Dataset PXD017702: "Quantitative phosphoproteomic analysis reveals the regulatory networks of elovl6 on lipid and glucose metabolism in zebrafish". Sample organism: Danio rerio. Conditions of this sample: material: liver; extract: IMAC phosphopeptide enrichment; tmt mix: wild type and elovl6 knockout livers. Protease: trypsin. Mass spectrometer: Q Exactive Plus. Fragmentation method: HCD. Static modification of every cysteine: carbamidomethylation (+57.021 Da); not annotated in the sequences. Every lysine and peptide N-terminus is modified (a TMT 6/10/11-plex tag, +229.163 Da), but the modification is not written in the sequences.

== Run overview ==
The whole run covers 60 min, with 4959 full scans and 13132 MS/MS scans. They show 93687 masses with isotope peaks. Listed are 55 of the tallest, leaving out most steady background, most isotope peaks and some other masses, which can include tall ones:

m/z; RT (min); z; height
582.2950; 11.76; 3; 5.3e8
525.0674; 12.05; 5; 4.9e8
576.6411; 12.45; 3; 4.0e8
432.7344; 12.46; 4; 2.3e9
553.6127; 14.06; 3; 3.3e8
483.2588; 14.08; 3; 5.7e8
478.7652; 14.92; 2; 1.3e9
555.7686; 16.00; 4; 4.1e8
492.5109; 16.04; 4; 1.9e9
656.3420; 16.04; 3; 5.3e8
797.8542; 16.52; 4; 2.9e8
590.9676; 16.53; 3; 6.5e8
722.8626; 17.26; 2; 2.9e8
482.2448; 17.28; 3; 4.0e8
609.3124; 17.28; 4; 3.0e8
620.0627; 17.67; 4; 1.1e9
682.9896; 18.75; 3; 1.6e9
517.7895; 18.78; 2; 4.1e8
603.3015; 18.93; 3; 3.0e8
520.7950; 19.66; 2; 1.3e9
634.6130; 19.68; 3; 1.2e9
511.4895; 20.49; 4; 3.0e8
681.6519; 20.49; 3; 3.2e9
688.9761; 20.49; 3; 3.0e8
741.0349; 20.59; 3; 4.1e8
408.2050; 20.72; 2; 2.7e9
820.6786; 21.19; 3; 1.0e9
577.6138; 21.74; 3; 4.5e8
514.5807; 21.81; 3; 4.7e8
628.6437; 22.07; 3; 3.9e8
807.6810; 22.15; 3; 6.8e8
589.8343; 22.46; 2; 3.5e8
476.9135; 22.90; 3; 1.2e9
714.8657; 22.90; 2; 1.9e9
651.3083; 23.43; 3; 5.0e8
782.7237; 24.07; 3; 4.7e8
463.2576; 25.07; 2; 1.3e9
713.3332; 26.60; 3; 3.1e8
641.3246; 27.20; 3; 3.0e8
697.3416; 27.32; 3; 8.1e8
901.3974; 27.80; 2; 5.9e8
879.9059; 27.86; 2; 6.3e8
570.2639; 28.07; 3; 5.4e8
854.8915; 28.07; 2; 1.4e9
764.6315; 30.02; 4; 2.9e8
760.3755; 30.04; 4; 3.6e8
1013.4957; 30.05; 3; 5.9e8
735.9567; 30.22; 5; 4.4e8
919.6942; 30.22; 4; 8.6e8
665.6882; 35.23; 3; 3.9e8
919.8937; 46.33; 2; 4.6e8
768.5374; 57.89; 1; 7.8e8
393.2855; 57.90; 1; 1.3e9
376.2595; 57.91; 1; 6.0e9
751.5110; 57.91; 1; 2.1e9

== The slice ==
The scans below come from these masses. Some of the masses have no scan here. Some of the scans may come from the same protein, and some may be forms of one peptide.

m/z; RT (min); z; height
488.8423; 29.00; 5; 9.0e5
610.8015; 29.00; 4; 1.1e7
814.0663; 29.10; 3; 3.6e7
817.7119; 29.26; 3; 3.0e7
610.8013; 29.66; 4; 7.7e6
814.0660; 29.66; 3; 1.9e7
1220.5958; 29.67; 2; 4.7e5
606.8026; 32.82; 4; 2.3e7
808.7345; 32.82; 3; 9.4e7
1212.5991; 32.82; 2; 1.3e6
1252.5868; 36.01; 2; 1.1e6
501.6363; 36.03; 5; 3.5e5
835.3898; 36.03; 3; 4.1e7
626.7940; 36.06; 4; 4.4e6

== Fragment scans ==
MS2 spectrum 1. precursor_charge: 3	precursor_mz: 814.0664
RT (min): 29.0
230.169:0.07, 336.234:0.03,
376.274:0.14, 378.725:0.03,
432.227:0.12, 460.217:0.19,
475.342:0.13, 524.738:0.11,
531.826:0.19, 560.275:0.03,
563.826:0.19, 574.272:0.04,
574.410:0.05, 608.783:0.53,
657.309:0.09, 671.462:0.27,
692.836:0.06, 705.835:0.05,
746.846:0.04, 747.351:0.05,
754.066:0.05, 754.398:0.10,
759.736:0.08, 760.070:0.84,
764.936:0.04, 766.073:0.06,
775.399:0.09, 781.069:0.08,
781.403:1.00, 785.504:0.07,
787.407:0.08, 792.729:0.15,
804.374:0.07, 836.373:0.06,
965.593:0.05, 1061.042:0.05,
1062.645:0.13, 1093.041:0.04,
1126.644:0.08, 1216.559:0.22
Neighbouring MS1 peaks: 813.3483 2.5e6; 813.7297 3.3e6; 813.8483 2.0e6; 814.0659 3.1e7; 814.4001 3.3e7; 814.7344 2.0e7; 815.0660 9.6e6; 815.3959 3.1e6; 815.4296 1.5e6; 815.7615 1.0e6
Proposed peptide: SDSREDEVS(+79.97)PPM(+15.99)NPVVK - near certain
Protein: cAMP-dependent protein kinase type I-alpha regulatory subunit (prkar1ab, Q567D1)
Peak assignments:
mz,ion
376.274,y1
475.342,y2
574.410,y3
671.462,y4
336.234,y4++
785.504,y5
1126.644,y8
563.826,y8++
432.227,b2
460.217,b6++
524.738,b7++
574.272,b8++
965.593,y7-CH4SO
1062.645,y8-CH4SO
531.826,y8-CH4SO++
1216.559,b9-H3PO4
608.783,b9-H3PO4++
657.309,b10-H3PO4++
705.835,b11-H3PO4++
836.373,b13-H3PO4++
781.403,prec-H3PO4+++
792.729,prec-CH4SO+++
230.169,tag ion

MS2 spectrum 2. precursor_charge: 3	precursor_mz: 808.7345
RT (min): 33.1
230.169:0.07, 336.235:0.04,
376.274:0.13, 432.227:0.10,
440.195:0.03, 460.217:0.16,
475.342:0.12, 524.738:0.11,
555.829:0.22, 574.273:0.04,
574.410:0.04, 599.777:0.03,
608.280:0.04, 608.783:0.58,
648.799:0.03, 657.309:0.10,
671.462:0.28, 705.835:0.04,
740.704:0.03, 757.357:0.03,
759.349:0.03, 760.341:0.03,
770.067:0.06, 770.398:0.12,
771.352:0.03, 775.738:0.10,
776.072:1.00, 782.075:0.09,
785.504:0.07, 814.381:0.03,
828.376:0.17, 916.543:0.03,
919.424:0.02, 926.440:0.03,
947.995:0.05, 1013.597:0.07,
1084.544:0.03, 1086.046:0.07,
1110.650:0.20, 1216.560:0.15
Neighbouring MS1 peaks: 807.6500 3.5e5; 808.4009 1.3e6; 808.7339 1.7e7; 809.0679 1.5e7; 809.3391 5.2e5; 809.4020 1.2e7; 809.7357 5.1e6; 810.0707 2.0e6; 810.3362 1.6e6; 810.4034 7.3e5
Against scan 1, this peptide measures about 16.00 Da lighter. The peaks in common include that scan's b7++, b8++, y1, y2, y3, y4, y4++ and y5. Moved by the same mass, divided by the ion's charge: scan 1's y8 to 1110.650, y8++ to 555.829.
Proposed peptide: SDSREDEVS(+79.97)PPMNPVVK - near certain
Protein: cAMP-dependent protein kinase type I-alpha regulatory subunit (prkar1ab, Q567D1)
Peak assignments:
mz,ion
376.274,y1
475.342,y2
574.410,y3
671.462,y4
336.235,y4++
785.504,y5
916.543,y6
1013.597,y7
1110.650,y8
555.829,y8++
432.227,b2
919.424,b6
460.217,b6++
524.738,b7++
574.273,b8++
947.995,y15-H3PO4++
1216.560,b9-H3PO4
608.783,b9-H3PO4++
657.309,b10-H3PO4++
705.835,b11-H3PO4++
771.352,b12-H3PO4++
828.376,b13-H3PO4++
926.440,b15-H3PO4++
776.072,prec-H3PO4+++
440.195,int. PPMN
230.169,tag ion

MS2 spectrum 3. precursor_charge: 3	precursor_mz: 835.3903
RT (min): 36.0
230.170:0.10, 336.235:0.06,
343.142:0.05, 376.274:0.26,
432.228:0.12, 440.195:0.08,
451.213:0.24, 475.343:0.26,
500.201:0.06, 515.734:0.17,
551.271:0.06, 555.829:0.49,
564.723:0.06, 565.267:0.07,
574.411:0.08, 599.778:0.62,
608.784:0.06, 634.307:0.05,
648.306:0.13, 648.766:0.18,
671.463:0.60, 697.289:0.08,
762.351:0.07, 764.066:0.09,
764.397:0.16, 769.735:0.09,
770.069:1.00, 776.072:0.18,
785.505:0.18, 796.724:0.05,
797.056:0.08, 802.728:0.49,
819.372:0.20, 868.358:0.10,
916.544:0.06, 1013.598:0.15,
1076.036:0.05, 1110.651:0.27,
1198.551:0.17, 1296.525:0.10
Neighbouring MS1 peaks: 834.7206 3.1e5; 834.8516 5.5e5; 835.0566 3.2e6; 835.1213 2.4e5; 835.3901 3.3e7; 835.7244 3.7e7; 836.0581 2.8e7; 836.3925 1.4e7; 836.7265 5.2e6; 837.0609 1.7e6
Against scan 2, the neutral mass is about 79.97 Da heavier. Shared peaks include that scan's y3, y4, y4++, y5, y6, y7, y8 and y8++. Shifted by that mass, divided by the ion's charge: that scan's b6++ to 500.201, b7++ to 564.723.
Proposed peptide: SDS(+79.97)REDEVS(+79.97)PPMNPVVK - very likely; S(+79.97)DSREDEVS(+79.97)PPMNPVVK - long shot
Same sequence; the site is what is uncertain.
Protein: cAMP-dependent protein kinase type I-alpha regulatory subunit (prkar1ab, Q567D1)
Peak assignments, assuming the first:
mz,ion
376.274,y1
475.343,y2
574.411,y3
671.463,y4
336.235,y4++
785.505,y5
916.544,y6
1013.598,y7
1110.651,y8
555.829,y8++
432.228,b2
500.201,b6++
564.723,b7++
451.213,b6-H3PO4++
515.734,b7-H3PO4++
565.267,b8-H3PO4++
1296.525,b9-H3PO4
648.766,b9-H3PO4++
697.289,b10-H3PO4++
868.358,b13-H3PO4++
802.728,prec-H3PO4+++
343.142,int. PMN
440.195,int. PPMN
230.170,tag ion

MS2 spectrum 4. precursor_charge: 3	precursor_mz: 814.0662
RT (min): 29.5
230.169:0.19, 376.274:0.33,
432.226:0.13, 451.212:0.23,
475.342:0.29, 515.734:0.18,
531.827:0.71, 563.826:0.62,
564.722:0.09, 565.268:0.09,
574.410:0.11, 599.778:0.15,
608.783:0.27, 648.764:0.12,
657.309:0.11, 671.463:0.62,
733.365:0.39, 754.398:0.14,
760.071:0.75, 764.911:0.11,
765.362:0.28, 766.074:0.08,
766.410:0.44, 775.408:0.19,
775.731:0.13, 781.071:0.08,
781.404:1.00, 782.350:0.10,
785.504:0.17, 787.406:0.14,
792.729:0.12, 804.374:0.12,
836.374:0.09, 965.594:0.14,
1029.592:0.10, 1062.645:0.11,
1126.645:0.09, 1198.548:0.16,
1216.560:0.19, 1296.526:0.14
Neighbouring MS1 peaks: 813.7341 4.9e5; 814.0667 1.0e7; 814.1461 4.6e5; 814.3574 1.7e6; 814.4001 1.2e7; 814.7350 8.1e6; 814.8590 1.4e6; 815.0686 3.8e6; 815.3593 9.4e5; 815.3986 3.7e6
Same precursor as scan 1. A modification may sit on another residue here, which would move the fragments between the two sites. Shared peaks include that scan's b2, y1, y2, y3, y4, y5, y8 and y8++.
Proposed peptide: SDS(+79.97)REDEVSPPM(+15.99)NPVVK - very likely; S(+79.97)DSREDEVSPPM(+15.99)NPVVK - long shot
Same sequence; the site is what is uncertain.
Protein: cAMP-dependent protein kinase type I-alpha regulatory subunit (prkar1ab, Q567D1)
Peak assignments, assuming the first:
mz,ion
376.274,y1
475.342,y2
574.410,y3
671.463,y4
785.504,y5
1029.592,y7
1126.645,y8
563.826,y8++
432.226,b2
564.722,b7++
965.594,y7-CH4SO
1062.645,y8-CH4SO
531.827,y8-CH4SO++
451.212,b6-H3PO4++
515.734,b7-H3PO4++
565.268,b8-H3PO4++
1216.560,b9-H3PO4
1296.526,b9-H2O
608.783,b9-H3PO4++
648.764,b9-H2O++
657.309,b10-H3PO4++
836.374,b13-H3PO4++
781.404,prec-H3PO4+++
792.729,prec-CH4SO+++
230.169,tag ion

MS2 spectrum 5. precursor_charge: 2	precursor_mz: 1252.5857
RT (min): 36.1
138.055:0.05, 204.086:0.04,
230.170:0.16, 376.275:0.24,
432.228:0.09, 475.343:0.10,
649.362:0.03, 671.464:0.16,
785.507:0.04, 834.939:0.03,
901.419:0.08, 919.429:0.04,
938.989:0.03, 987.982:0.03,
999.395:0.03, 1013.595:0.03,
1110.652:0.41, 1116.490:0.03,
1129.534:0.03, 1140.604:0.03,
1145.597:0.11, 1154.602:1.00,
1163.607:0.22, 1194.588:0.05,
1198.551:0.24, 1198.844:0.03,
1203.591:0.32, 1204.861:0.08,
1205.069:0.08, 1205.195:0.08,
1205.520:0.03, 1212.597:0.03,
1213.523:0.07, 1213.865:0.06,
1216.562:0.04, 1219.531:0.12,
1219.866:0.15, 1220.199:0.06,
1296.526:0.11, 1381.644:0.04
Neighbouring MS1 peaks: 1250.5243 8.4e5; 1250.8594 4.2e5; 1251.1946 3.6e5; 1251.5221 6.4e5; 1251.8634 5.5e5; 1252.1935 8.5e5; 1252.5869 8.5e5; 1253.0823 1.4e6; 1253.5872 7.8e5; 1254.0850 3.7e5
Same neutral mass as scan 3, at another charge and at about the same time. The peaks in common include that scan's b2, y1, y2, y4, y5, y7 and y8.
Proposed peptide: SDS(+79.97)REDEVS(+79.97)PPMNPVVK - near certain
Protein: cAMP-dependent protein kinase type I-alpha regulatory subunit (prkar1ab, Q567D1)
Peak assignments:
mz,ion
376.275,y1
475.343,y2
671.464,y4
785.507,y5
1013.595,y7
1110.652,y8
432.228,b2
999.395,b6
987.982,y15-H3PO4++
901.419,b6-H3PO4
1129.534,b8-H3PO4
1296.526,b9-H3PO4
1203.591,prec-H3PO4++
230.170,tag ion

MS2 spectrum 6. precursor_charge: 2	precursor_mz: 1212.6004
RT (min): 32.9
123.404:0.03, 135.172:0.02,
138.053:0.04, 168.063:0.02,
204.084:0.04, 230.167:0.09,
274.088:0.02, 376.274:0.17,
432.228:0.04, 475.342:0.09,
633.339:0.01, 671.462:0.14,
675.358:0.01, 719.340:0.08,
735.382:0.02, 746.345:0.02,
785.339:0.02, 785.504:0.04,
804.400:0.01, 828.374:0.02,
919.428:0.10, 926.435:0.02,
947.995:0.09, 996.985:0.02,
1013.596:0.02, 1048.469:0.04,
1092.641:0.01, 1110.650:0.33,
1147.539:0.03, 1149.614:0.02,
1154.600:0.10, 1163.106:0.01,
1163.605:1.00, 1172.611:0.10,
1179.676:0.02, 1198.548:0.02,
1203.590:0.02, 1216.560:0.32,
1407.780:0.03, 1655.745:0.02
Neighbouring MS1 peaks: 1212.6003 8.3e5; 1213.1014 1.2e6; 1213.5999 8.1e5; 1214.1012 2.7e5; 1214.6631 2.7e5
The same neutral mass as scan 2, in a different charge state and at about the same time. Shared peaks include that scan's b2, b6, y1, y2, y4, y5, y7 and y8.
Proposed peptide: SDSREDEVS(+79.97)PPMNPVVK - near certain
Protein: cAMP-dependent protein kinase type I-alpha regulatory subunit (prkar1ab, Q567D1)
Peak assignments:
mz,ion
376.274,y1
475.342,y2
671.462,y4
785.504,y5
1013.596,y7
1110.650,y8
996.985,y15++
432.228,b2
675.358,b4
804.400,b5
919.428,b6
1048.469,b7
1147.539,b8
1179.676,y9-H3PO4
1407.780,y11-H3PO4
947.995,y15-H3PO4++
1216.560,b9-H3PO4
1655.745,b13-H3PO4
828.374,b13-H3PO4++
926.435,b15-H3PO4++
1163.605,prec-H3PO4++
1203.590,prec-H2O++

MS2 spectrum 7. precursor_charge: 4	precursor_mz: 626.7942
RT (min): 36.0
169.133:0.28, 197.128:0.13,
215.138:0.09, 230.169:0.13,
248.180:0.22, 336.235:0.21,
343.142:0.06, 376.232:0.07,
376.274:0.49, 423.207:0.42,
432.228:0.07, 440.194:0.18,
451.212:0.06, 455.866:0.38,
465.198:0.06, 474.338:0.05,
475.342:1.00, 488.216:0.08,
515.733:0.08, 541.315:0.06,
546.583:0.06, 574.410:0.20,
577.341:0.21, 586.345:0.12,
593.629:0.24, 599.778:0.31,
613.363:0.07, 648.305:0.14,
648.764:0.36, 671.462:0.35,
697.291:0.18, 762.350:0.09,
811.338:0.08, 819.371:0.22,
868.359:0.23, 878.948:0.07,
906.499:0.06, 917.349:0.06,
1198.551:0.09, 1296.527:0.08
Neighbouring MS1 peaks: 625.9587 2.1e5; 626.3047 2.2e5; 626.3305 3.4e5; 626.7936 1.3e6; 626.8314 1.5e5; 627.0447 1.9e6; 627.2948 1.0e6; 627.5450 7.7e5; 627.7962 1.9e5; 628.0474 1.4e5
Same neutral mass as scan 3, in a different charge state and at about the same time. Shared peaks include that scan's b2, y1, y2, y3, y4 and y4++.
Proposed peptide: SDS(+79.97)REDEVS(+79.97)PPMNPVVK - very likely; S(+79.97)DSREDEVS(+79.97)PPMNPVVK - long shot
Same sequence; the site is what is uncertain.
Protein: cAMP-dependent protein kinase type I-alpha regulatory subunit (prkar1ab, Q567D1)
Peak assignments, assuming the first:
mz,ion
376.274,y1
475.342,y2
574.410,y3
671.462,y4
336.235,y4++
432.228,b2
917.349,b13++
451.212,b6-H3PO4++
515.733,b7-H3PO4++
1296.527,b9-H3PO4
648.764,b9-H3PO4++
697.291,b10-H3PO4++
811.338,b12-H3PO4++
868.359,b13-H3PO4++
169.133,int. PV-CO
197.128,int. PV
343.142,int. PMN
440.194,int. PPMN
230.169,tag ion

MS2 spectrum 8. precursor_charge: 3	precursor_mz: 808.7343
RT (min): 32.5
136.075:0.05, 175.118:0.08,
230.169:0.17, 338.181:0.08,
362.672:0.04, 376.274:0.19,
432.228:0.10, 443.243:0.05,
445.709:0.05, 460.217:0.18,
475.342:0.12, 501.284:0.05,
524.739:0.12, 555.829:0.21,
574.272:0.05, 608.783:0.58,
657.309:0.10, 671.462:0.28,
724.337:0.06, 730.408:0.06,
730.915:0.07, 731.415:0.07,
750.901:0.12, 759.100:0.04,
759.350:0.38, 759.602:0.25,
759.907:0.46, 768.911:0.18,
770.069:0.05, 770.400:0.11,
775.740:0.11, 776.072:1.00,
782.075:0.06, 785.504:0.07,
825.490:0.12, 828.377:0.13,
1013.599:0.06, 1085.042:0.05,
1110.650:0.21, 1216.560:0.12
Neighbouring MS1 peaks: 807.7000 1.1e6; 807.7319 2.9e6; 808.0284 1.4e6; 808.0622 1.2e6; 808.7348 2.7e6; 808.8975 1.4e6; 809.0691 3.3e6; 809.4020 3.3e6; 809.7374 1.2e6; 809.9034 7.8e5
The same precursor as scan 2. The peaks in common include scan 2's b8++, y1, y2, y4, y5, y7, y8 and y8++.
Proposed peptide: SDSREDEVS(+79.97)PPMNPVVK - near certain
Protein: cAMP-dependent protein kinase type I-alpha regulatory subunit (prkar1ab, Q567D1)
Peak assignments:
mz,ion
376.274,y1
475.342,y2
671.462,y4
785.504,y5
1013.599,y7
1110.650,y8
555.829,y8++
432.228,b2
338.181,b4++
460.217,b6++
524.739,b7++
574.272,b8++
1216.560,b9-H3PO4
608.783,b9-H3PO4++
657.309,b10-H3PO4++
828.377,b13-H3PO4++
776.072,prec-H3PO4+++
230.169,tag ion

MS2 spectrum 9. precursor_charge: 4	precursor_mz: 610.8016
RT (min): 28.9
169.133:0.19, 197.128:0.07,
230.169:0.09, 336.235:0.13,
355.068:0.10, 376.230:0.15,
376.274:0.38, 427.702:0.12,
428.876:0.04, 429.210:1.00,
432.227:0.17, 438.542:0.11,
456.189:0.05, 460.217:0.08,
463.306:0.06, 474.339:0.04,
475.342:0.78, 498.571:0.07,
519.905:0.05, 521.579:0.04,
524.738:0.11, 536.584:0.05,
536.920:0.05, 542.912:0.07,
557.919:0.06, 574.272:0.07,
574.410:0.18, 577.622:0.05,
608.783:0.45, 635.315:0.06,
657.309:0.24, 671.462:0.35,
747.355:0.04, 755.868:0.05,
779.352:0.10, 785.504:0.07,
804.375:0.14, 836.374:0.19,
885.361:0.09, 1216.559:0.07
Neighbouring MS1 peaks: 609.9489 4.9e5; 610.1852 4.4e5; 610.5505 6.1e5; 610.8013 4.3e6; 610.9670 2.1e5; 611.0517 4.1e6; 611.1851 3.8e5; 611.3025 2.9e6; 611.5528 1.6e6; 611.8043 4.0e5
The same neutral mass as scan 1, at another charge and at about the same time. The peaks in common include that scan's b7++, b8++, y1, y2, y3, y4, y4++ and y5.
Proposed peptide: SDSREDEVS(+79.97)PPM(+15.99)NPVVK - near certain
Protein: cAMP-dependent protein kinase type I-alpha regulatory subunit (prkar1ab, Q567D1)
Peak assignments:
mz,ion
376.274,y1
475.342,y2
574.410,y3
671.462,y4
336.235,y4++
785.504,y5
432.227,b2
460.217,b6++
524.738,b7++
574.272,b8++
885.361,b13++
1216.559,b9-H3PO4
608.783,b9-H3PO4++
657.309,b10-H3PO4++
779.352,b12-H3PO4++
836.374,b13-H3PO4++
169.133,int. PV-CO
197.128,int. PV
456.189,int. PPM(+15.99)N
230.169,tag ion

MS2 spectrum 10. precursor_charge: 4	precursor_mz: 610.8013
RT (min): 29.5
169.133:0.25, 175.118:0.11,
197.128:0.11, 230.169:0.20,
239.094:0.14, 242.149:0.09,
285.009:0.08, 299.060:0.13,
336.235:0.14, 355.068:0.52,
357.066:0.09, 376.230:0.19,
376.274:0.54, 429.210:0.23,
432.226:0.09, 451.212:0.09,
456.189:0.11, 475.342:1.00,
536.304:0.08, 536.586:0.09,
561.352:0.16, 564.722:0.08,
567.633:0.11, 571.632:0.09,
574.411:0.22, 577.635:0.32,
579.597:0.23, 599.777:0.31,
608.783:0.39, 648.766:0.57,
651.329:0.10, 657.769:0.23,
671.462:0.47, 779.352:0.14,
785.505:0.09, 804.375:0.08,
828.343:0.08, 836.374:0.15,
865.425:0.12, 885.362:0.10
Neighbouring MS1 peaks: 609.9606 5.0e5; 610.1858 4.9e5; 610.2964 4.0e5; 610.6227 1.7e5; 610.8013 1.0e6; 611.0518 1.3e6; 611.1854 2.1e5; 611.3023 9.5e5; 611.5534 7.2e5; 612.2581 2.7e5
Same neutral mass as scan 4, in a different charge state and at about the same time. Shared peaks include that scan's b2, b7++, y1, y2, y3, y4 and y5.
Proposed peptide: SDS(+79.97)REDEVSPPM(+15.99)NPVVK - likely; S(+79.97)DSREDEVSPPM(+15.99)NPVVK - long shot; SDSREDEVS(+79.97)PPM(+15.99)NPVVK - long shot
Same sequence; the site is what is uncertain.
Protein: cAMP-dependent protein kinase type I-alpha regulatory subunit (prkar1ab, Q567D1)
Peak assignments, assuming the first:
mz,ion
376.274,y1
475.342,y2
574.411,y3
671.462,y4
336.235,y4++
785.505,y5
432.226,b2
564.722,b7++
657.769,b9++
828.343,b12++
885.362,b13++
451.212,b6-H3PO4++
608.783,b9-H3PO4++
648.766,b9-H2O++
779.352,b12-H3PO4++
836.374,b13-H3PO4++
169.133,int. PV-CO
197.128,int. PV
456.189,int. PPM(+15.99)N
230.169,tag ion

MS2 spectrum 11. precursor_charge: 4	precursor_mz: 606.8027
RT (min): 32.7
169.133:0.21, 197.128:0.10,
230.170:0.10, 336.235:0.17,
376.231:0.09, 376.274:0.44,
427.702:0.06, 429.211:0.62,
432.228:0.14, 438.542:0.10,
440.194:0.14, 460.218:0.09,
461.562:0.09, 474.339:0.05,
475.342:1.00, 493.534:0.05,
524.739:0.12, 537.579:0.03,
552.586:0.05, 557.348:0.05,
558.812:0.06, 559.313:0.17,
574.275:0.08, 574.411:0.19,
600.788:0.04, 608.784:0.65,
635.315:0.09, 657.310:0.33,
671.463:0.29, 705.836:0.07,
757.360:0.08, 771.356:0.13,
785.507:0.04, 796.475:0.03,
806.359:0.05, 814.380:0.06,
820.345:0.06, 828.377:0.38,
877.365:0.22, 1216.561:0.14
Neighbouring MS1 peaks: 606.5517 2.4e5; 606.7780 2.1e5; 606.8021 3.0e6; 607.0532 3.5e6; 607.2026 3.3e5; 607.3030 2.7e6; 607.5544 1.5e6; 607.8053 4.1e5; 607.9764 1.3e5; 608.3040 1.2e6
Same neutral mass as scan 2, at another charge and at about the same time. Recurring here: that scan's b7++, b8++, y1, y2, y3, y4, y4++ and y5.
Proposed peptide: SDSREDEVS(+79.97)PPMNPVVK - near certain
Protein: cAMP-dependent protein kinase type I-alpha regulatory subunit (prkar1ab, Q567D1)
Peak assignments:
mz,ion
376.274,y1
475.342,y2
574.411,y3
671.463,y4
336.235,y4++
785.507,y5
432.228,b2
460.218,b6++
524.739,b7++
574.275,b8++
820.345,b12++
877.365,b13++
1216.561,b9-H3PO4
608.784,b9-H3PO4++
657.310,b10-H3PO4++
705.836,b11-H3PO4++
771.356,b12-H3PO4++
828.377,b13-H3PO4++
169.133,int. PV-CO
197.128,int. PV
440.194,int. PPMN
230.170,tag ion

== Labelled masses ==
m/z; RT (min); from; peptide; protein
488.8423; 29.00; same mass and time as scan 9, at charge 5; SDSREDEVS(+79.97)PPM(+15.99)NPVVK; prkar1ab
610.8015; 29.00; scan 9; SDSREDEVS(+79.97)PPM(+15.99)NPVVK; prkar1ab
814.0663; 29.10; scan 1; SDSREDEVS(+79.97)PPM(+15.99)NPVVK; prkar1ab
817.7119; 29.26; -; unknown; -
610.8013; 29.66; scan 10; SDS(+79.97)REDEVSPPM(+15.99)NPVVK (site uncertain); prkar1ab
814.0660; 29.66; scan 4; SDS(+79.97)REDEVSPPM(+15.99)NPVVK (site uncertain); prkar1ab
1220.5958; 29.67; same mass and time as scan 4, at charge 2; SDS(+79.97)REDEVSPPM(+15.99)NPVVK (site uncertain); prkar1ab
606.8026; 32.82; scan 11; SDSREDEVS(+79.97)PPMNPVVK; prkar1ab
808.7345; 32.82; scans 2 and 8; SDSREDEVS(+79.97)PPMNPVVK; prkar1ab
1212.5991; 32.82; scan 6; SDSREDEVS(+79.97)PPMNPVVK; prkar1ab
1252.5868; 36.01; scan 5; SDS(+79.97)REDEVS(+79.97)PPMNPVVK; prkar1ab
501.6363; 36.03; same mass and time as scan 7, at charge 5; SDS(+79.97)REDEVS(+79.97)PPMNPVVK (site uncertain); prkar1ab
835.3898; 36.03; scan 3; SDS(+79.97)REDEVS(+79.97)PPMNPVVK (site uncertain); prkar1ab
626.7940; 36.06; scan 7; SDS(+79.97)REDEVS(+79.97)PPMNPVVK (site uncertain); prkar1ab